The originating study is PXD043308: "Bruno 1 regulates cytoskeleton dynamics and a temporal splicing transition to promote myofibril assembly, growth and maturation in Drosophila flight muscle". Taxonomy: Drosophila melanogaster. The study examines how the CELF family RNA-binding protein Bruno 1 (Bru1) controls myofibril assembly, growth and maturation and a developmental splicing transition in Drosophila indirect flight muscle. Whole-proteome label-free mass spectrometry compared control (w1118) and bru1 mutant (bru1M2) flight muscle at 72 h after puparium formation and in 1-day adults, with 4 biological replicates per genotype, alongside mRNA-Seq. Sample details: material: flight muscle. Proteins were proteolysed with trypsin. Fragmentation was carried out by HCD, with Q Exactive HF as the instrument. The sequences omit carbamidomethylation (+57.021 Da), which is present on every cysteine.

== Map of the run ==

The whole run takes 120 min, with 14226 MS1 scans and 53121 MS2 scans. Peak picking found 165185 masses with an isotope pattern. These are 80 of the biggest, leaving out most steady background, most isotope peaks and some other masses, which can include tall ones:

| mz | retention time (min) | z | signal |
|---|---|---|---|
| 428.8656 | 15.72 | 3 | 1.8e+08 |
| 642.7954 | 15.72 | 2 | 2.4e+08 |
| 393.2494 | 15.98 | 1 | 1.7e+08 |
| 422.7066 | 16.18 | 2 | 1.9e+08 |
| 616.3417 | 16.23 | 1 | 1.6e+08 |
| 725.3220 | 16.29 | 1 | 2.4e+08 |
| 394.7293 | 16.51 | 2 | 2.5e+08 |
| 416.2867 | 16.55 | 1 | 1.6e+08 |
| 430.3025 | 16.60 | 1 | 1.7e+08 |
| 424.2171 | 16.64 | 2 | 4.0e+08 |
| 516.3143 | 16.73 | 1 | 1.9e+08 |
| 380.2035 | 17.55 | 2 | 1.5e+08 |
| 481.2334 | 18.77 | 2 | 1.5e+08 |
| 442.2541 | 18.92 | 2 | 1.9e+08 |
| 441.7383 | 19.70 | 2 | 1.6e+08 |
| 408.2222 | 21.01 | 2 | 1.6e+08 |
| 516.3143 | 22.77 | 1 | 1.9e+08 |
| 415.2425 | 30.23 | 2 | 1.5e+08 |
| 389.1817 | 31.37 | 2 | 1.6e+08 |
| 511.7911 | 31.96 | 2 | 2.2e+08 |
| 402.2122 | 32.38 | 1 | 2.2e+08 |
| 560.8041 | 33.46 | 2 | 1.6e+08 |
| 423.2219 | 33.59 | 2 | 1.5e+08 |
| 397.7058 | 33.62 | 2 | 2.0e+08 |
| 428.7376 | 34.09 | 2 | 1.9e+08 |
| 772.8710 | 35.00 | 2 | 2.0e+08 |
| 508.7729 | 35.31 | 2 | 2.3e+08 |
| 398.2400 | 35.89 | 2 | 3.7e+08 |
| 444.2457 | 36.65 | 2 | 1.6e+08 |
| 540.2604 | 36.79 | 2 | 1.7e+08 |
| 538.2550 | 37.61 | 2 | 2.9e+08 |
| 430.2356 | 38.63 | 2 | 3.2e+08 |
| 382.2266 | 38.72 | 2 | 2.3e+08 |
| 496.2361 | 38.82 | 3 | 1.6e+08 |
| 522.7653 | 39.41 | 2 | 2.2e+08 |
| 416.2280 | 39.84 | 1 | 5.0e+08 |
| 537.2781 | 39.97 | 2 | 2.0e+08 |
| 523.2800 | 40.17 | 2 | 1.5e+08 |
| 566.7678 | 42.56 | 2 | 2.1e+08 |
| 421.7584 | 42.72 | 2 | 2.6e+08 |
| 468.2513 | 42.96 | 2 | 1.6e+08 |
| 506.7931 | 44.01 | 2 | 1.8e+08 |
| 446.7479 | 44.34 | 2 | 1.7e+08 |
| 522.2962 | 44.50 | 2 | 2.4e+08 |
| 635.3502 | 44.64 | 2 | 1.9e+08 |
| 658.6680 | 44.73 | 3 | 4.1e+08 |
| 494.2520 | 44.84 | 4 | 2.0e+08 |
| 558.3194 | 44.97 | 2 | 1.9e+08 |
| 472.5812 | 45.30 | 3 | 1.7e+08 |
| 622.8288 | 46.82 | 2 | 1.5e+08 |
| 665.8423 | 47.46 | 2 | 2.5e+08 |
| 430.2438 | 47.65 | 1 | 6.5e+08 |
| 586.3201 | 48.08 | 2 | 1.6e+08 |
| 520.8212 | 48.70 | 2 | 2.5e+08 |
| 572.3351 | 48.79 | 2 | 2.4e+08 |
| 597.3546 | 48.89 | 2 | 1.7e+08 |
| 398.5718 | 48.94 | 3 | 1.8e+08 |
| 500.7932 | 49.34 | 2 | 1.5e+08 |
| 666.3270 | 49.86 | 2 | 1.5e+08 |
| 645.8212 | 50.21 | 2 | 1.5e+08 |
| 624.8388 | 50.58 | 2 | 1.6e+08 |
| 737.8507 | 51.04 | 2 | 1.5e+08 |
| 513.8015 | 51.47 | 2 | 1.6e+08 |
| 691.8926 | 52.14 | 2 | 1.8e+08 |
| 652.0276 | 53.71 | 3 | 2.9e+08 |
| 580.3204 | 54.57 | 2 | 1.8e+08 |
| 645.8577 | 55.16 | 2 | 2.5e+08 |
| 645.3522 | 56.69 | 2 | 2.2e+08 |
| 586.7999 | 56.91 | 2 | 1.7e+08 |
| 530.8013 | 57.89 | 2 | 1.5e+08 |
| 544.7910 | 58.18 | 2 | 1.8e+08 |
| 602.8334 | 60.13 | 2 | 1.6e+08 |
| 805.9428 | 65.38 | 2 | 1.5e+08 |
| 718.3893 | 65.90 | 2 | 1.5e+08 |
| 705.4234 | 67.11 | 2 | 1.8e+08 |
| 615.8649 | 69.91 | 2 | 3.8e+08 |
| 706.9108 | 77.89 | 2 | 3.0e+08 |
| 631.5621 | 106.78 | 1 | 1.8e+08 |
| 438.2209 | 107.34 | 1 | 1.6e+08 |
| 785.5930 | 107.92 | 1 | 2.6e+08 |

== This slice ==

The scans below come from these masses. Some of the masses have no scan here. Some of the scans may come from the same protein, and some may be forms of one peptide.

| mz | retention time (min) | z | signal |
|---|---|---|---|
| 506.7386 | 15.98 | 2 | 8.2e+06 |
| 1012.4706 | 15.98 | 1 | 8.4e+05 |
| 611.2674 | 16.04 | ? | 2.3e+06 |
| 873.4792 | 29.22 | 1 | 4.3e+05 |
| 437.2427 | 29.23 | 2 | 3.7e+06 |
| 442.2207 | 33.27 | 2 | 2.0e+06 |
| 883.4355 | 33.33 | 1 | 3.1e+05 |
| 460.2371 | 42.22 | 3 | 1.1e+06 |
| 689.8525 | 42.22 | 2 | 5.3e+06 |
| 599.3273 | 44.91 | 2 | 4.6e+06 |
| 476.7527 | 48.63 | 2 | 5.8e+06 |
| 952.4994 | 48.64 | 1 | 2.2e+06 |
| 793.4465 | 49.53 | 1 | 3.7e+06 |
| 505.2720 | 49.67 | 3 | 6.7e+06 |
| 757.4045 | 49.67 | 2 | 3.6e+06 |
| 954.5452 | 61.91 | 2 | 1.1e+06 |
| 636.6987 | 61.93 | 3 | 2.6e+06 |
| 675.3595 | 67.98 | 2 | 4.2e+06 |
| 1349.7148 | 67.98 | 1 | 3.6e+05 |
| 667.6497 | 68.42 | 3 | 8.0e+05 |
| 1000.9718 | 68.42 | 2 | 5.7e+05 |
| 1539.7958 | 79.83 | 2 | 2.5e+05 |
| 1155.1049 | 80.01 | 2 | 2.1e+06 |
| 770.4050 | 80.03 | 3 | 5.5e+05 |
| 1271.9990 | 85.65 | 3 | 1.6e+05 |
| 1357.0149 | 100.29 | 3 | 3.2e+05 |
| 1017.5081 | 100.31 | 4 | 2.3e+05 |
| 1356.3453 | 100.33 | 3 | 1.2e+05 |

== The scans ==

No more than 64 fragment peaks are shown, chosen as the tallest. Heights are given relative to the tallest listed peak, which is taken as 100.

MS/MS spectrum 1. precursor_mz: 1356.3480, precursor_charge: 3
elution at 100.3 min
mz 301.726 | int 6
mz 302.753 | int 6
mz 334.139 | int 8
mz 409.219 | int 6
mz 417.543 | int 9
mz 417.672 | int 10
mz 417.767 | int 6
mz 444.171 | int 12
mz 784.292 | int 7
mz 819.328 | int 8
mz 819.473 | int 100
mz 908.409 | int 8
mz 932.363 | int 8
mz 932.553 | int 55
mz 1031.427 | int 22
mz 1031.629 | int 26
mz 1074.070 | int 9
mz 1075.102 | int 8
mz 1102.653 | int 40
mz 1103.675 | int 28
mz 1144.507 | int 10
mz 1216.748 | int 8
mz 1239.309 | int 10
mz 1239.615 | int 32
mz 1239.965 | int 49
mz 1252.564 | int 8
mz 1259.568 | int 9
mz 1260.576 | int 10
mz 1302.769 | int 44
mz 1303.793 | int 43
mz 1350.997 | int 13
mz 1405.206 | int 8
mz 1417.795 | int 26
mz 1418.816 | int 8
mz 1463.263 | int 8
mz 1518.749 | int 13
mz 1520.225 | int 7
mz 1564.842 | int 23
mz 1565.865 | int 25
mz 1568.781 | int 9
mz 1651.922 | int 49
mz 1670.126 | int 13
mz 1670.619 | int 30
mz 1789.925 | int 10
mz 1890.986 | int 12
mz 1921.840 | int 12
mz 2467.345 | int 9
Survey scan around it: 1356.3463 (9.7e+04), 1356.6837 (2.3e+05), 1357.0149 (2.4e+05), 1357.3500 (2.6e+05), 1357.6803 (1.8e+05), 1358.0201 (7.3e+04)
Matched peaks:
mz,ion
409.22,y3 +SFR
819.47,y7
932.55,y8 +L
1031.63,y9 +V
1102.65,y10 +A
1302.77,y12 +SL
1417.80,y13 +D
1564.84,y14 +F
1651.92,y15 +S
1074.07,y20^2
932.36,b9
1031.43,b10 +V
1144.51,b11 +I
1259.57,b12 +D
334.14,b3-H2O
444.17,internal PGSSD
1260.58,b12 iso1
Peptide matches:
1. STYPGSSDHVIDFQSWIGSLTHSFDSLAVLPSILSFR (prob. 90%)
Protein: Apolipophorins (apolpp, Q9V496)

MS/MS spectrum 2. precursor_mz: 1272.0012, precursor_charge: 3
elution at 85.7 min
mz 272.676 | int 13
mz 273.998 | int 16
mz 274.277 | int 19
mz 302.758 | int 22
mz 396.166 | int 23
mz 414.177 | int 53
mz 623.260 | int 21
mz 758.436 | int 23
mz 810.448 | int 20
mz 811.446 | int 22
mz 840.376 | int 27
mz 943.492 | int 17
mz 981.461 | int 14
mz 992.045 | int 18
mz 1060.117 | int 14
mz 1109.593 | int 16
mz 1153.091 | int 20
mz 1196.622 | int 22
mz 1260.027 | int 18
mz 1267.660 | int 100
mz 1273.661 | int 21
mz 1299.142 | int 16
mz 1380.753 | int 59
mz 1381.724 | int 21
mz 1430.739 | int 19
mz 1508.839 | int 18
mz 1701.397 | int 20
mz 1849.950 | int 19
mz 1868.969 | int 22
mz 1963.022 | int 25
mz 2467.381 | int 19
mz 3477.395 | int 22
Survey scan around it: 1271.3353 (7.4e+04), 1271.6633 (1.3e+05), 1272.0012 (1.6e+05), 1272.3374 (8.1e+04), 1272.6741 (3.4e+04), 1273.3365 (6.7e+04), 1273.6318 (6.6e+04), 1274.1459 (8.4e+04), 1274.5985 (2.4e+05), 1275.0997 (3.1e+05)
Matched peaks:
mz,ion
810.45,y6
1109.59,y9 +AEV
1196.62,y10 +S
1267.66,y11 +A
1380.75,y12 +I
1508.84,y13 +Q
1849.95,y16 +VNQ
414.18,b3 +FEH
1153.09,b21^2
1273.66,b23^2 +QI
396.17,b3-H2O
811.45,y6 iso1
Peptide matches:
1. FEHPTIRPLSISGQLN(deam)GDVNQQIASAEVIFDIFR as its M+1 isotope (prob. 35%)
2. FEHPTIRPLSISGQLNGDVNQQIASAEVIFDIFR as its M+2 isotope (prob. 15%)
3. FEHPTIRPLSISGQLNGDVN(deam)QQIASAEVIFDIFR as its M+1 isotope (prob. 5%)
4. another sequence or form (prob. 45%)
Deamidation and a 13C precursor both add about 1 Da.
Protein: Apolipophorins (apolpp, Q9V496), if the peptide is right

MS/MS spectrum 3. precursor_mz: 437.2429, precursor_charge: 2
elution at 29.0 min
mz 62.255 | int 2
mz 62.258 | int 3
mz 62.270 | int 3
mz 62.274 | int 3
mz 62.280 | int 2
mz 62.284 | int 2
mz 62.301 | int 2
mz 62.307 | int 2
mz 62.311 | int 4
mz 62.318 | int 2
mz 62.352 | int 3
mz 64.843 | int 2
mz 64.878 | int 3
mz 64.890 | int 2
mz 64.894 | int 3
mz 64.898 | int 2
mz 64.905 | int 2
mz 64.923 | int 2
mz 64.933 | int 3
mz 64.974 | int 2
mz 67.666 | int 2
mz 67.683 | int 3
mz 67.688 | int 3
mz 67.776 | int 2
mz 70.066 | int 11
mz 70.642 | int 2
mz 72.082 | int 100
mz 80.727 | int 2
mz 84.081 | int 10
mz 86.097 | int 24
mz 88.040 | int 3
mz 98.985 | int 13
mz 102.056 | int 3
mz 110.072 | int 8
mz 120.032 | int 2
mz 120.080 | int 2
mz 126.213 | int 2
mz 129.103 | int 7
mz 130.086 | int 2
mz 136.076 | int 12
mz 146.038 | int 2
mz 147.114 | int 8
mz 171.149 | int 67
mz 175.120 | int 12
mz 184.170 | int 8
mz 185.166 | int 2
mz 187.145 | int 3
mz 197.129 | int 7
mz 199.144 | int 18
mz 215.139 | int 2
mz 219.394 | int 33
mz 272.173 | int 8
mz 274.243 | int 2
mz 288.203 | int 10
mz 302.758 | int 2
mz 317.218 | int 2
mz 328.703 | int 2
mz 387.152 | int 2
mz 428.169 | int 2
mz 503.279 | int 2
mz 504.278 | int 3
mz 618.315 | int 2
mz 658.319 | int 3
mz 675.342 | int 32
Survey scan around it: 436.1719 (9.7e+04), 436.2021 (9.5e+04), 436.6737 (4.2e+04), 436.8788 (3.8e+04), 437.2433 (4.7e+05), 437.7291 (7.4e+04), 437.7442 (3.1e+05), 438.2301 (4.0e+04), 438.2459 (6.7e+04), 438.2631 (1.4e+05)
Matched peaks:
mz,ion
175.12,y1 +R
288.20,y2 +L
504.28,y4 +SE
618.32,y5 +N
675.34,y6 +G
199.14,b2 +VV
658.32,y6-NH3
171.15,a2
72.08,V immonium
86.10,L/I immonium
102.06,E immonium
Peptide matches:
1. VVGNSELR (prob. 98%)
Protein: Apolipophorins (apolpp, Q9V496)

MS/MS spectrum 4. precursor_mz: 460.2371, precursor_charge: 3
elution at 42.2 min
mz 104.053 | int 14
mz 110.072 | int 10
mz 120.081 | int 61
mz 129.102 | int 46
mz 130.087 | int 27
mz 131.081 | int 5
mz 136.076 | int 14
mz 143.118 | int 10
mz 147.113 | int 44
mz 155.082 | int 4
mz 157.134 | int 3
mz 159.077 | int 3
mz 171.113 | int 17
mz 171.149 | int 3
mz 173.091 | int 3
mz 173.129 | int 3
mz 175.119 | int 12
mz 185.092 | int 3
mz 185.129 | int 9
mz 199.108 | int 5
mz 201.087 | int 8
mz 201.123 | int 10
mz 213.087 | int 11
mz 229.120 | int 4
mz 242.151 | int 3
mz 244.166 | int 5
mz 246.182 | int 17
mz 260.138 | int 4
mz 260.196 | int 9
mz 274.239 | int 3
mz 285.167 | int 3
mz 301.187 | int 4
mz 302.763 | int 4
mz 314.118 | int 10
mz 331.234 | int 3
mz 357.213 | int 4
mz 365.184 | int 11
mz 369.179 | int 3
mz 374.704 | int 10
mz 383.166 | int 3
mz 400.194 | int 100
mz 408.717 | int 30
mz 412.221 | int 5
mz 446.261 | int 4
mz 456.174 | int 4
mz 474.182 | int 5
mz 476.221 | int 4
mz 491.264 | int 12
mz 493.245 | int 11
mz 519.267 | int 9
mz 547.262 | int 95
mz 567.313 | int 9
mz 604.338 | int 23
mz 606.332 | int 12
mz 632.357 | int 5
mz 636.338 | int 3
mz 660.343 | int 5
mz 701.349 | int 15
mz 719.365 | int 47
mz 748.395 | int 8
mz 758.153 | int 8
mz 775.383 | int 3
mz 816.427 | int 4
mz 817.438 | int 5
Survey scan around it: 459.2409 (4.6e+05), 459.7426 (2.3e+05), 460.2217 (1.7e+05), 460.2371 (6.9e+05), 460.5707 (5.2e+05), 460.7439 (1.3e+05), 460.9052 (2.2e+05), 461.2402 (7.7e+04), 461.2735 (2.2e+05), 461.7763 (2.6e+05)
Matched peaks:
mz,ion
147.11,y1 +K
246.18,y2 +V
446.26,y4 +AE
719.37,y7 +DGT
285.17,b2 +RQ
400.19,b3 +D
547.26,b4 +F
660.34,b5 +I
129.10,y1-H2O
130.09,y1-NH3
357.21,y3-H2O
701.35,y7-H2O
383.17,b3-NH3
519.27,a4
632.36,a5
131.08,internal GT-CO
155.08,internal TA-H2O
159.08,internal GT
173.09,internal TA
201.09,internal AE
201.12,internal ID-CO
229.12,internal ID
120.08,F immonium
Peptide matches:
1. RQDFIDGTAEVK (prob. 99%)
Protein: Apolipophorins (apolpp, Q9V496)

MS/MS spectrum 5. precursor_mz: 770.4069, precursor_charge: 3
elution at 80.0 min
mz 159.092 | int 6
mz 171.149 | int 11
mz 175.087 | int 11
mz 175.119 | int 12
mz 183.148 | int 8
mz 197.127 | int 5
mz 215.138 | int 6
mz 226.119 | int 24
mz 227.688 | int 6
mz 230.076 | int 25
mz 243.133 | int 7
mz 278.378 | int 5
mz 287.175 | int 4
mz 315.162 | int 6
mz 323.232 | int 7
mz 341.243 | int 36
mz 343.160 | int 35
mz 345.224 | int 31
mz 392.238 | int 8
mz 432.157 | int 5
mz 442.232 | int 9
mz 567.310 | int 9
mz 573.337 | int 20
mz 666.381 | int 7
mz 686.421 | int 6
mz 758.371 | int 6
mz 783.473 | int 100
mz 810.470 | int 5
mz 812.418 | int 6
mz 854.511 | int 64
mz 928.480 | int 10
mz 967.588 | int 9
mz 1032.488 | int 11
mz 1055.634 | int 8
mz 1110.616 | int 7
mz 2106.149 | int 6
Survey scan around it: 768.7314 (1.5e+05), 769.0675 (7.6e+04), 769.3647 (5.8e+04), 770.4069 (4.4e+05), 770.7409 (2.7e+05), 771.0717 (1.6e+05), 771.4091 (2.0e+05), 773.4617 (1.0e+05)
Matched peaks:
mz,ion
175.12,y1 +R
345.22,y3 +GI
573.34,y5 +ID
287.18,y5^2
686.42,y6 +I
783.47,y7 +P
392.24,y7^2
854.51,y8 +A
967.59,y9 +I
230.08,b2 +ND
343.16,b3 +I
442.23,b4 +V
812.42,b7 +QEL
315.16,a3
215.14,internal EL-CO
243.13,internal EL
Peptide matches:
1. NDIVQELEADQSIAPIIDGIR (prob. 99%)
Protein: Apolipophorins (apolpp, Q9V496)

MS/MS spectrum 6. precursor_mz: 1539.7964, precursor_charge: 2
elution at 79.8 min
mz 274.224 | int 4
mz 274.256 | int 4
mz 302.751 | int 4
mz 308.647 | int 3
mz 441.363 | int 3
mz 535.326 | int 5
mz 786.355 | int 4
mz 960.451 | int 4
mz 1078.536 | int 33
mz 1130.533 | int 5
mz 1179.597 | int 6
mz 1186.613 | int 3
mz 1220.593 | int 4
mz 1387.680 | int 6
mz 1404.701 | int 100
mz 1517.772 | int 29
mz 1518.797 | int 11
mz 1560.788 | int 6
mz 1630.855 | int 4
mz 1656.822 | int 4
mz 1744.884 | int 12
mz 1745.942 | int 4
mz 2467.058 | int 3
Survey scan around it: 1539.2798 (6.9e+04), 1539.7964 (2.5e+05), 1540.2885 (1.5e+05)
Matched peaks:
mz,ion
535.33,y4
1078.54,y9
1179.60,y10 +T
1404.70,y12 +PQ
1517.77,y13 +L
1630.86,y14 +I
1744.88,y15 +N
1220.59,b11
1560.79,b14 +INI
1387.68,y12-NH3
960.45,b9-NH3
1656.82,b15-NH3
Peptide matches:
1. ATELTNSLFDQINILPQTPETSEFLQK as its M+1 isotope (prob. 90%)
Protein: Apolipophorins (apolpp, Q9V496)

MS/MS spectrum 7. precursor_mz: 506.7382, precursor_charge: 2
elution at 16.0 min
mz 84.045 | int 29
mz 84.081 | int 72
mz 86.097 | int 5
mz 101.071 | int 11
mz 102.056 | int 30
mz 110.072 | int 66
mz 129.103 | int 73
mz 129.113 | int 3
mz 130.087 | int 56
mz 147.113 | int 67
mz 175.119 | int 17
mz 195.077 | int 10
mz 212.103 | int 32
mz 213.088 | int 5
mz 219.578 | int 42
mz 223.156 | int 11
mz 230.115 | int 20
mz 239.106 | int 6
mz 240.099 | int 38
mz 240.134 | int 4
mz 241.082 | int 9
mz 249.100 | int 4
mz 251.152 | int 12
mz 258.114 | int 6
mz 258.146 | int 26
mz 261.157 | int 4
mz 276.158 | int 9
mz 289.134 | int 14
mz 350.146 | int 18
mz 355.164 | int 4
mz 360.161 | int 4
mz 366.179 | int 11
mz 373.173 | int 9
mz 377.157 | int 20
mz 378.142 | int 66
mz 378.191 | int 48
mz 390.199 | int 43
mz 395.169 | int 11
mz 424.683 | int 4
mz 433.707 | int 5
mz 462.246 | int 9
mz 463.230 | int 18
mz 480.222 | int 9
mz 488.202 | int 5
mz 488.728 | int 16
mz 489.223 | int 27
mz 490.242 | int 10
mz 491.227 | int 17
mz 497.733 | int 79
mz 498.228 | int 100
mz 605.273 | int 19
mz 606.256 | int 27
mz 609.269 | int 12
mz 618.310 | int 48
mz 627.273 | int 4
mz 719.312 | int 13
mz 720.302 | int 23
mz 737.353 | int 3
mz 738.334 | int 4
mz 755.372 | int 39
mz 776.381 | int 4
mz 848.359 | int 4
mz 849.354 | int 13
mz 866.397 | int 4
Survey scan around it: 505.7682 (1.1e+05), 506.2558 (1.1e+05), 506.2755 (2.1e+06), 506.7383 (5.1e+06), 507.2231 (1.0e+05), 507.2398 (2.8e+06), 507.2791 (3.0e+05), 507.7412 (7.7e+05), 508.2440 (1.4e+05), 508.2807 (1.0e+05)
Matched peaks:
mz,ion
147.11,y1 +K
276.16,y2 +E
390.20,y3 +N
618.31,y5 +ID
755.37,y6 +H
378.19,y6^2
395.17,b3 +QEH
129.10,y1-H2O
130.09,y1-NH3
258.15,y2-H2O
373.17,y3-NH3
488.20,y4-NH3
737.35,y6-H2O
738.33,y6-NH3
866.40,y7-H2O
433.71,y7-H2O^2
240.10,b2-H2O
241.08,b2-NH3
377.16,b3-H2O
378.14,b3-NH3
490.24,b4-H2O
491.23,b4-NH3
605.27,b5-H2O
606.26,b5-NH3
719.31,b6-H2O
720.30,b6-NH3
360.16,b6-H2O^2
848.36,b7-H2O
849.35,b7-NH3
424.68,b7-H2O^2
101.07,a1
230.12,a2
497.73,precursor-H2O^2
498.23,precursor-NH3^2
223.16,internal HI-CO
251.15,internal HI
366.18,internal HID
480.22,internal HIDN
84.05,E-H2O immonium
84.08,K-NH3 immonium
86.10,L/I immonium
102.06,E immonium
110.07,H immonium
Peptide matches:
1. QEHIDNEK (prob. 99%)
Protein: Apolipophorins (apolpp, Q9V496)

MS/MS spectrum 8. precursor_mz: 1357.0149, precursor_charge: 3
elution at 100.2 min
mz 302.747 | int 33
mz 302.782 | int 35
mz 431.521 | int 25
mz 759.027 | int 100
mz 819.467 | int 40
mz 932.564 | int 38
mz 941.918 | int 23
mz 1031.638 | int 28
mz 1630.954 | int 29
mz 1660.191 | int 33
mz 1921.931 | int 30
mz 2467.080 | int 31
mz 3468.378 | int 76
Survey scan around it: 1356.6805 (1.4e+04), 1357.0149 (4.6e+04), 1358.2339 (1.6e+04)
Matched peaks:
mz,ion
819.47,y7
932.56,y8 +L
1031.64,y9 +V
Peptide matches:
1. STYPGSSDHVIDFQSWIGSLTHSFDSLAVLPSILSFR as its M+2 isotope (prob. 60%)
2. another sequence or form (prob. 40%)
Protein: Apolipophorins (apolpp, Q9V496), if the peptide is right

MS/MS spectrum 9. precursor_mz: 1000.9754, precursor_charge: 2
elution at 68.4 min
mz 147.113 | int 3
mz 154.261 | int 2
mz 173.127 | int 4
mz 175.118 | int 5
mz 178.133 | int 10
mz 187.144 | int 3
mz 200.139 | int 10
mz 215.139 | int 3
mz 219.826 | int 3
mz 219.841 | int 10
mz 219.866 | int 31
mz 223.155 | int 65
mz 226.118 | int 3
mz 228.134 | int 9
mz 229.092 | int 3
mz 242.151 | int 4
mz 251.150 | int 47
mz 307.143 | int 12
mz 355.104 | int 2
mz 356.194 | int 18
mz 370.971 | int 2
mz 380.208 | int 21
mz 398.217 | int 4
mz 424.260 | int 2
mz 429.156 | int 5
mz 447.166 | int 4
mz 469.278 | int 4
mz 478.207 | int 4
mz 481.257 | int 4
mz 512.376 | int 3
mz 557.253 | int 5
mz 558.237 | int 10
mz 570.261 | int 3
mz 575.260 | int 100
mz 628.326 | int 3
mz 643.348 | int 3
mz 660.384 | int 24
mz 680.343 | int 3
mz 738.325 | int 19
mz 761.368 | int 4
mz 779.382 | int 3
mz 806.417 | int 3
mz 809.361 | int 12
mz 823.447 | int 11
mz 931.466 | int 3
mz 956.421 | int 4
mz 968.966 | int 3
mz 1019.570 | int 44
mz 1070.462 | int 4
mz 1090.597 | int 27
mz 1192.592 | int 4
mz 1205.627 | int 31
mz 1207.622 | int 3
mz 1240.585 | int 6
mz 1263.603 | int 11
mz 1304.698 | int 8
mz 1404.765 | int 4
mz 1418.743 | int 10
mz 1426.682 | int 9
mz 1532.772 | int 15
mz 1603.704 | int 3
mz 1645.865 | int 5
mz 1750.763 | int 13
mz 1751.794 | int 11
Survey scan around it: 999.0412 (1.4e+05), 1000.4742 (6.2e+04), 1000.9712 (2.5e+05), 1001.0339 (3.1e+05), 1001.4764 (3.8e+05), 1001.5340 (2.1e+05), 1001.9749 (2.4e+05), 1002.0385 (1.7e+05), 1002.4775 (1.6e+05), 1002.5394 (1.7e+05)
Matched peaks:
mz,ion
147.11,y1 +K
307.14,y2 +C
478.21,y4 +GN
575.26,y5 +P
738.33,y6 +Y
809.36,y7 +A
956.42,y8 +F
1070.46,y9 +N
1240.59,y11 +GL
1603.70,y14 +TFD
1750.76,y15 +F
251.15,b2 +HI
398.22,b3 +F
761.37,b6 +TFD
931.47,b8 +GL
1192.59,b10 +NF
1263.60,b11 +A
1426.68,b12 +Y
558.24,y5-NH3
380.21,b3-H2O
481.26,b4-H2O
628.33,b5-H2O
223.16,a2
429.16,internal PGNC
Peptide matches:
1. HIFTFDGLNFAYPGNCK (prob. 99%)
Protein: Apolipophorins (apolpp, Q9V496)
Probable second peptide in the scan: NLQLNNVDAPVYPQFLR/2 at m/z 1001.03, with y1 175.12, b2 228.13, b3 356.19, b4 469.28, y5 660.38, y6 823.45, y8 1019.57, y9 1090.60, y10 1205.63, y11 1304.70, y12 1418.74, y14 1645.87

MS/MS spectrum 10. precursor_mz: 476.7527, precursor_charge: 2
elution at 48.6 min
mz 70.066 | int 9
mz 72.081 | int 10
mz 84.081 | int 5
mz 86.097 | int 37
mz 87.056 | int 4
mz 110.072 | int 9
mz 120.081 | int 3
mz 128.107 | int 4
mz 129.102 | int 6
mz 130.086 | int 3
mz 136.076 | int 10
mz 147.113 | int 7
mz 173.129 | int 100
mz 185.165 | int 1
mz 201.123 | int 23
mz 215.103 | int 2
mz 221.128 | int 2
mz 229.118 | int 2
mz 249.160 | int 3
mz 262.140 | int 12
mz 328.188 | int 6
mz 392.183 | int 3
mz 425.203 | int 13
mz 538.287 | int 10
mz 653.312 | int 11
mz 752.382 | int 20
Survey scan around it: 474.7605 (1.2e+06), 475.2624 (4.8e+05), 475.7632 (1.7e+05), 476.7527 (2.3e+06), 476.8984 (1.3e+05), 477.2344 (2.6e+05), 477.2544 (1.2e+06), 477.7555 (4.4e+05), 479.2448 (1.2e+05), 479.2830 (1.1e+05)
Matched peaks:
mz,ion
147.11,y1 +K
262.14,y2 +D
425.20,y3 +Y
538.29,y4 +I
653.31,y5 +D
752.38,y6 +V
201.12,b2 +SI
129.10,y1-H2O
130.09,y1-NH3
173.13,a2
215.10,internal VD
229.12,internal DI
328.19,internal IVD
392.18,internal DIY
72.08,V immonium
84.08,K-NH3 immonium
86.10,L/I immonium
136.08,Y immonium
Peptide matches:
1. SIVDIYDK (prob. 99%)
Protein: Apolipophorins (apolpp, Q9V496)

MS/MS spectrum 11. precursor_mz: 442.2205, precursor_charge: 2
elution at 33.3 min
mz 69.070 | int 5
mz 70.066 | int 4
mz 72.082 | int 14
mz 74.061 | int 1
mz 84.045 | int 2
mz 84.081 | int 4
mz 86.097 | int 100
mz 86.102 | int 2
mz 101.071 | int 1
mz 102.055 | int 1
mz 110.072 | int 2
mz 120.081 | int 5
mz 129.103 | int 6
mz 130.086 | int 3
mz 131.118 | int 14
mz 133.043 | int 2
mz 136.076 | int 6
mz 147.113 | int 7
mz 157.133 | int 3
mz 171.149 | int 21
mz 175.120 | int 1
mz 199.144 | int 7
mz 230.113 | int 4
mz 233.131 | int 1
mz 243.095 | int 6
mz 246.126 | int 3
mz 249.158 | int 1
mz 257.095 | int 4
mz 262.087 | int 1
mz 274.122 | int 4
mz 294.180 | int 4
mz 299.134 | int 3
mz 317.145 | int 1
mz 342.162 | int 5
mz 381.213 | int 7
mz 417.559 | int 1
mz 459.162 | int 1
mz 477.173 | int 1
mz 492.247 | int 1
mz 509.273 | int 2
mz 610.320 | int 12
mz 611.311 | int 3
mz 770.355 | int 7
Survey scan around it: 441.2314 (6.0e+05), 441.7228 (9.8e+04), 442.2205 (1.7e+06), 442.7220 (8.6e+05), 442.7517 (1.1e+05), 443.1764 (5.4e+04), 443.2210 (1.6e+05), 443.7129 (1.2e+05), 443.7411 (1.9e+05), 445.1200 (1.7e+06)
Matched peaks:
mz,ion
147.11,y1 +K
294.18,y2 +F
381.21,y3 +S
509.27,y4 +Q
610.32,y5 +T
770.36,y6 +C
274.12,b2 +IC
129.10,y1-H2O
130.09,y1-NH3
492.25,y4-NH3
246.13,a2
230.11,internal TQ
262.09,internal CT
299.13,internal TQS-H2O
317.15,internal TQS
477.17,internal CTQS
74.06,T immonium
84.05,Q-NH3 immonium
84.08,K-NH3 immonium
86.10,L/I immonium
101.07,Q immonium
120.08,F immonium
133.04,C(cam) immonium
Peptide matches:
1. ICTQSFK (prob. 99%)
Protein: Apolipophorins (apolpp, Q9V496)

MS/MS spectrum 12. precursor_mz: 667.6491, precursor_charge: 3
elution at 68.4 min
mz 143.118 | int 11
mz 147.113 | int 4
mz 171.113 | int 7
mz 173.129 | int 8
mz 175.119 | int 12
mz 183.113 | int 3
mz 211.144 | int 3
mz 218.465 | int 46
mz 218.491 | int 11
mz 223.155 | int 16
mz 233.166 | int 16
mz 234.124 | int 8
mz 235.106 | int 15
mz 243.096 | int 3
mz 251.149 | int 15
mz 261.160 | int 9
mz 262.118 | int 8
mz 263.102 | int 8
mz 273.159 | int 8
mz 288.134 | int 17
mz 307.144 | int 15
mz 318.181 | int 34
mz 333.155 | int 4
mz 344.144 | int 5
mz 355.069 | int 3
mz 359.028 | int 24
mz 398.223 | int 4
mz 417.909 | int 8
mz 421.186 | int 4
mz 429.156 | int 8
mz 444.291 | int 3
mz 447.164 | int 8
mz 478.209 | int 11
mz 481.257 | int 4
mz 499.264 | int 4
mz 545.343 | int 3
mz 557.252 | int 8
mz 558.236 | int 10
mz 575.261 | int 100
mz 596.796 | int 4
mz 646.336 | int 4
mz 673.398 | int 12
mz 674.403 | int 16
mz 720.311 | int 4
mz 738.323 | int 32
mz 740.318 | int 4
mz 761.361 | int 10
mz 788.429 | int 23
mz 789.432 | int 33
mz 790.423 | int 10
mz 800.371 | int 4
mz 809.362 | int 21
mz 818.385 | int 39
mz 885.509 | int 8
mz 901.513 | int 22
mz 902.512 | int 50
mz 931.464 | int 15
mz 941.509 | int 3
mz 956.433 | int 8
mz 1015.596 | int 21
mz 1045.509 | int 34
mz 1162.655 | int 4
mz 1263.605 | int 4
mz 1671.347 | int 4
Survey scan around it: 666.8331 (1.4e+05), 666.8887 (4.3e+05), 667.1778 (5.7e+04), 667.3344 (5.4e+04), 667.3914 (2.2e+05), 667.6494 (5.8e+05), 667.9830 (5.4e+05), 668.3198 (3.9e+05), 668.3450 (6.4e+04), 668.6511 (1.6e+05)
Same neutral mass as scan 9, at another charge and at about the same time. The peaks in common include scan 9's b11, y1, y2, y4, y5, y6, y7 and y8.
Matched peaks:
mz,ion
147.11,y1 +K
307.14,y2 +C
421.19,y3 +N
478.21,y4 +G
575.26,y5 +P
288.13,y5^2
738.32,y6 +Y
809.36,y7 +A
956.43,y8 +F
251.15,b2 +HI
398.22,b3 +F
499.26,b4 +T
646.34,b5 +F
761.36,b6 +D
818.39,b7 +G
931.46,b8 +L
1045.51,b9 +N
596.80,b10^2 +F
1263.61,b11 +A
558.24,y5-NH3
481.26,b4-H2O
800.37,b7-H2O
223.16,a2
143.12,internal GL-CO
171.11,internal GL
233.17,internal IF-CO
234.12,internal NF-CO
235.11,internal AY
261.16,internal IF
262.12,internal NF
263.10,internal FD
333.16,internal NFA
429.16,internal PGNC
Peptide matches:
1. HIFTFDGLNFAYPGNCK (prob. 99%)
Protein: Apolipophorins (apolpp, Q9V496)

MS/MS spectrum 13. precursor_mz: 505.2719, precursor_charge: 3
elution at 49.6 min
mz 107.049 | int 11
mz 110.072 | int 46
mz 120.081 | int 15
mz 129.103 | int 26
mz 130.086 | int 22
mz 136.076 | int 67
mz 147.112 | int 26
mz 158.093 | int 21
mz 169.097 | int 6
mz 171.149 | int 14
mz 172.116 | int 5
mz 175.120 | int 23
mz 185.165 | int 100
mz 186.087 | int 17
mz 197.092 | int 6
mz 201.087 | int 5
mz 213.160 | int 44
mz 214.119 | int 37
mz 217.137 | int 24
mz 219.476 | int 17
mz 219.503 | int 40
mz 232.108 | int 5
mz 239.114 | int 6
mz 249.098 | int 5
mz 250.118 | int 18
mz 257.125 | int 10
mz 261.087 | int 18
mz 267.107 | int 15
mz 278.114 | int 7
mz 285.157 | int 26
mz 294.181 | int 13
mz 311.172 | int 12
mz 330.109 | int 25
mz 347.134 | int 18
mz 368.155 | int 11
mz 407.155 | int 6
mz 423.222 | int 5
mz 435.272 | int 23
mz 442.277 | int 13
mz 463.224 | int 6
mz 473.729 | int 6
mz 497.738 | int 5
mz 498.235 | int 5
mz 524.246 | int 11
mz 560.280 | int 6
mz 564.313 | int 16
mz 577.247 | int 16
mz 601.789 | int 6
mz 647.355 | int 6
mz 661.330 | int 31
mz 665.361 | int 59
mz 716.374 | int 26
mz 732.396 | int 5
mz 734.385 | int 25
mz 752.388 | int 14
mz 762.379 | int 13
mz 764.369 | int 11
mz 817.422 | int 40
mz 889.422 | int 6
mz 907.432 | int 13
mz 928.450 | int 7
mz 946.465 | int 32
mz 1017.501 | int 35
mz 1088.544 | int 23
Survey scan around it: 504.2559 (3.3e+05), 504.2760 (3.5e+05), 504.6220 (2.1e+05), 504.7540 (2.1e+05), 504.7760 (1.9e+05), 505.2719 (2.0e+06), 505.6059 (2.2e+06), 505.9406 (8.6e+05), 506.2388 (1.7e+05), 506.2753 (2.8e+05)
Matched peaks:
mz,ion
147.11,y1 +K
294.18,y2 +F
423.22,y3 +E
560.28,y4 +H
661.33,y5 +T
817.42,y7 +GV
946.47,y8 +E
473.73,y8^2
1017.50,y9 +A
1088.54,y10 +A
601.79,y11^2 +N
213.16,b2 +IV
129.10,y1-H2O
130.09,y1-NH3
928.45,y8-H2O
185.17,a2
257.13,internal NAA
285.16,internal VNA
368.16,internal THE
110.07,H immonium
120.08,F immonium
Peptide matches:
1. IVVNAAEGVTHEFK (prob. 99%)
Protein: Apolipophorins (apolpp, Q9V496)

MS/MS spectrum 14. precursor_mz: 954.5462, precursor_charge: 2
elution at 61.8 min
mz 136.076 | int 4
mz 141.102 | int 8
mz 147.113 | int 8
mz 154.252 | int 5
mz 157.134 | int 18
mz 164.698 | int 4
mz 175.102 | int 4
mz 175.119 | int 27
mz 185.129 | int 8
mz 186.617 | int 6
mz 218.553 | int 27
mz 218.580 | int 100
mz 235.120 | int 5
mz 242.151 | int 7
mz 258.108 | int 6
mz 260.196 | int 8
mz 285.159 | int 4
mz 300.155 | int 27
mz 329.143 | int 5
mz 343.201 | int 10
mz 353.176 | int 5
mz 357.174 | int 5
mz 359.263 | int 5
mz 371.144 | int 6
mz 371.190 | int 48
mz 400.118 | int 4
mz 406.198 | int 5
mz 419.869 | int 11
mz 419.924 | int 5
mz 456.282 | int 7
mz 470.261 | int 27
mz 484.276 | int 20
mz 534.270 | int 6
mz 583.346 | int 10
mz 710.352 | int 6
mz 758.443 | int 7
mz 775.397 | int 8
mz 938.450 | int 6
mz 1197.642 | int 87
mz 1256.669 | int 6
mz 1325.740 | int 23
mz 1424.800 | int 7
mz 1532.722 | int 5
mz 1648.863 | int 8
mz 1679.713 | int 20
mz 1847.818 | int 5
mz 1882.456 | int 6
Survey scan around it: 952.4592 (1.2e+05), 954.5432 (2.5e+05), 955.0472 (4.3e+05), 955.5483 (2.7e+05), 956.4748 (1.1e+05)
Matched peaks:
mz,ion
147.11,y1 +K
260.20,y2 +I
359.26,y3 +V
758.44,y7
1197.64,y11
1325.74,y12 +K
1424.80,y13 +V
185.13,b2 +AI
242.15,b3 +G
371.19,b4 +E
484.28,b5 +I
583.35,b6 +V
1648.86,b16
353.18,b4-H2O
157.13,a2
456.28,a5
258.11,internal QE
300.16,internal IGE
329.14,internal AQE
357.17,internal QEV
470.26,internal QEVI
Peptide matches:
1. AIGEIVKPINDAAQEVIK (prob. 99%)
Protein: Apolipophorins (apolpp, Q9V496)

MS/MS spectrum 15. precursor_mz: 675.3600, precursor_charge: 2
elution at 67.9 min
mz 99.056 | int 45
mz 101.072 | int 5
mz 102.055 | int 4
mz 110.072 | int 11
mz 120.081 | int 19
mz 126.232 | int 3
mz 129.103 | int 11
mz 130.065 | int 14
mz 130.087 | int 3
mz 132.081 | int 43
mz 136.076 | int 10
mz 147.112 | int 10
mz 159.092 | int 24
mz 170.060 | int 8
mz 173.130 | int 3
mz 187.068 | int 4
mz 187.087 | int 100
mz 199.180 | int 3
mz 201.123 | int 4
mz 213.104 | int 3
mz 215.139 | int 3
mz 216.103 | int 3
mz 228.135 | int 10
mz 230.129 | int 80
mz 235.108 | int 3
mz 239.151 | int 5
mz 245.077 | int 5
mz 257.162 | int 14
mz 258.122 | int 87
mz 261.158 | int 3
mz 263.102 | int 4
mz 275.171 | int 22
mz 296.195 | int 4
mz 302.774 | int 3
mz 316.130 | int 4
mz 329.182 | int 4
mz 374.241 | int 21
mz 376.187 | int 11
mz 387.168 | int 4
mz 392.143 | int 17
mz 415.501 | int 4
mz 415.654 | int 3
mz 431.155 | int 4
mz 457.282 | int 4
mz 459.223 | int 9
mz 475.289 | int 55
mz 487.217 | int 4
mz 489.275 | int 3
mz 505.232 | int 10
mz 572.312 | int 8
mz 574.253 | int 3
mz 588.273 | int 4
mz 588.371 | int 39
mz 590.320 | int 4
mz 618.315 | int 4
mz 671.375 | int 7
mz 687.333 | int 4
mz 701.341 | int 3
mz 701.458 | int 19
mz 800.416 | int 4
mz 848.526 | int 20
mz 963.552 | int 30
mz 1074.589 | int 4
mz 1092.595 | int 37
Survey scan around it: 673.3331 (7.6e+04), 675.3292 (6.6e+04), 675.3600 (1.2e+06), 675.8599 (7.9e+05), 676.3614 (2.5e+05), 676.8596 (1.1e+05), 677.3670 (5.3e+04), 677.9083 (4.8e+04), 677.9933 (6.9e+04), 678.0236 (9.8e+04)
Matched peaks:
mz,ion
147.11,y1 +K
275.17,y2 +Q
374.24,y3 +V
475.29,y4 +T
588.37,y5 +I
701.46,y6 +I
848.53,y7 +F
963.55,y8 +D
1092.60,y9 +E
258.12,b2 +AW
387.17,b3 +E
129.10,y1-H2O
130.09,y1-NH3
257.16,y2-H2O
457.28,y4-H2O
1074.59,y9-H2O
230.13,a2
173.13,internal TV-CO
201.12,internal TV
215.14,internal IT
228.14,internal VQ
235.11,internal DF-CO
245.08,internal ED
261.16,internal FI
263.10,internal DF
316.13,internal WE
329.18,internal TVQ
376.19,internal DFI
392.14,internal EDF
431.16,internal WED
489.28,internal DFII
505.23,internal EDFI
101.07,Q immonium
102.06,E immonium
120.08,F immonium
159.09,W immonium
Peptide matches:
1. AWEDFIITVQK (prob. 99%)
Protein: Apolipophorins (apolpp, Q9V496)

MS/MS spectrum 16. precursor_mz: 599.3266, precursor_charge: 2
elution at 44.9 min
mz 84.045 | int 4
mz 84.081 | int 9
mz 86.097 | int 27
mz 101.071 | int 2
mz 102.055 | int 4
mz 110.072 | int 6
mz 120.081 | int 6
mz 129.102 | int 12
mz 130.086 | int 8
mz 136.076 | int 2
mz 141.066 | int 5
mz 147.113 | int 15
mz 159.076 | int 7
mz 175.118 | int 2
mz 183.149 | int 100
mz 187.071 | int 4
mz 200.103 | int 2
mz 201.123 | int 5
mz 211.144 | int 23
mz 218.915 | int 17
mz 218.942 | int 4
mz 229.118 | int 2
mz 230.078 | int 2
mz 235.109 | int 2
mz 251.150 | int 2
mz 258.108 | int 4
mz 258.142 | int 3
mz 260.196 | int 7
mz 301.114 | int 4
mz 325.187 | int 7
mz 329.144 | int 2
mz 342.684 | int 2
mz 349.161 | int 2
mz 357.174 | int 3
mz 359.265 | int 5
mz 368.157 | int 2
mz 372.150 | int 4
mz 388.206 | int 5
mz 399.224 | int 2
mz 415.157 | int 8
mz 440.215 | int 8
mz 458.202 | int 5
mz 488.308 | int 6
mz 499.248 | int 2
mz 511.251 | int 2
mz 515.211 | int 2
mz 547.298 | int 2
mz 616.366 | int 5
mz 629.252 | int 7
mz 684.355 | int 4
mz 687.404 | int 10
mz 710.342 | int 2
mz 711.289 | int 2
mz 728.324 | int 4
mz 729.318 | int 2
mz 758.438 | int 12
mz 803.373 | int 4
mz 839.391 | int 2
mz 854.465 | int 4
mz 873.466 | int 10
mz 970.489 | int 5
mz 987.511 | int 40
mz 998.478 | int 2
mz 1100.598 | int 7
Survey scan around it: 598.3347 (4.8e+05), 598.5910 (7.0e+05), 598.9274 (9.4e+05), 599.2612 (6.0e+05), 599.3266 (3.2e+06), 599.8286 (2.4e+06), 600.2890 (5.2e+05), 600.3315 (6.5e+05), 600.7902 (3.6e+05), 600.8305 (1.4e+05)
Against scan 14, this peptide measures about 710.44 Da lighter. Recurring here: scan 14's y1, y2, y3 and y7.
Matched peaks:
mz,ion
147.11,y1 +K
260.20,y2 +I
359.27,y3 +V
488.31,y4 +E
616.37,y5 +Q
687.40,y6 +A
758.44,y7 +A
873.47,y8 +D
987.51,y9 +N
1100.60,y10 +I
211.14,b2 +PI
325.19,b3 +N
440.22,b4 +D
511.25,b5 +A
710.34,b7 +AQ
839.39,b8 +E
129.10,y1-H2O
130.09,y1-NH3
970.49,y9-NH3
183.15,a2
159.08,internal DA-CO
187.07,internal DA
200.10,internal AQ
201.12,internal EV-CO
229.12,internal EV
230.08,internal ND
258.11,internal QE
301.11,internal NDA
329.14,internal AQE
357.17,internal QEV
372.15,internal NDAA
84.05,E-H2O immonium
84.08,K-NH3 immonium
86.10,L/I immonium
101.07,Q immonium
102.06,E immonium
Peptide matches:
1. PINDAAQEVIK (prob. 99%)
Protein: Apolipophorins (apolpp, Q9V496)

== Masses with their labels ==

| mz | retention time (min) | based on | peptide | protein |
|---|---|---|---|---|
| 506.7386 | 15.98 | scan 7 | QEHIDNEK | apolpp |
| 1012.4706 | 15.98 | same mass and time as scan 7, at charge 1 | QEHIDNEK | apolpp |
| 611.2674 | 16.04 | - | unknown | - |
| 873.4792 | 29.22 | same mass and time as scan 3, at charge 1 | VVGNSELR | apolpp |
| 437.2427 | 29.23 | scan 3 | VVGNSELR | apolpp |
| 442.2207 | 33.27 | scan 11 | ICTQSFK | apolpp |
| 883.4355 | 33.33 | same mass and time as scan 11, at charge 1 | ICTQSFK | apolpp |
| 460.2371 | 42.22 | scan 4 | RQDFIDGTAEVK | apolpp |
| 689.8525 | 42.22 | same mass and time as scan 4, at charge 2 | RQDFIDGTAEVK | apolpp |
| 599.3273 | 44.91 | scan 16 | PINDAAQEVIK | apolpp |
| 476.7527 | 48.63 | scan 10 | SIVDIYDK | apolpp |
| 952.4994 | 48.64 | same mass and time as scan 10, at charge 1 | SIVDIYDK | apolpp |
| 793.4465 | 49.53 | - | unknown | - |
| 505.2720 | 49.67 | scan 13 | IVVNAAEGVTHEFK | apolpp |
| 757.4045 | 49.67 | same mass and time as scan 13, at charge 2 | IVVNAAEGVTHEFK | apolpp |
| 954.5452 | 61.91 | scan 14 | AIGEIVKPINDAAQEVIK | apolpp |
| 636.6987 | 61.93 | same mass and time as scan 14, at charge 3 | AIGEIVKPINDAAQEVIK | apolpp |
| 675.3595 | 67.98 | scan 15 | AWEDFIITVQK | apolpp |
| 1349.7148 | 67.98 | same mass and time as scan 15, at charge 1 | AWEDFIITVQK | apolpp |
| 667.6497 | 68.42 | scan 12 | HIFTFDGLNFAYPGNCK | apolpp |
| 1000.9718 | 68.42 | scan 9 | HIFTFDGLNFAYPGNCK | apolpp |
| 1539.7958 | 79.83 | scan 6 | ATELTNSLFDQINILPQTPETSEFLQK as its M+1 isotope | apolpp |
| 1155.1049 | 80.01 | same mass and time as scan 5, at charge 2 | NDIVQELEADQSIAPIIDGIR | apolpp |
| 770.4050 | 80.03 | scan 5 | NDIVQELEADQSIAPIIDGIR | apolpp |
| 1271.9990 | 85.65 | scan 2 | FEHPTIRPLSISGQLN(deam)GDVNQQIASAEVIFDIFR as its M+1 isotope (only a guess) | apolpp, if the peptide is right |
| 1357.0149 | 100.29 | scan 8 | STYPGSSDHVIDFQSWIGSLTHSFDSLAVLPSILSFR as its M+2 isotope (uncertain) | apolpp, if the peptide is right |
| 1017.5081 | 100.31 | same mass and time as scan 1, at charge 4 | STYPGSSDHVIDFQSWIGSLTHSFDSLAVLPSILSFR | apolpp |
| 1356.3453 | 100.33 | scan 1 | STYPGSSDHVIDFQSWIGSLTHSFDSLAVLPSILSFR | apolpp |

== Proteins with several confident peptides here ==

- Scans 1, 3, 4, 5, 6, 7, 9, 10, 11, 12, 13, 14, 15 and 16: 13 peptides of Apolipophorins (apolpp, Q9V496). These scans cover residues 2242-2249, 2369-2380, 2479-2499, 2526-2533, 2545-2555, 2567-2573, 2592-2623, 2652-2678, 2689-2696, 2718-2754 and 2795-2811 of its 3351 residues. Scans 2 and 8 may belong here too.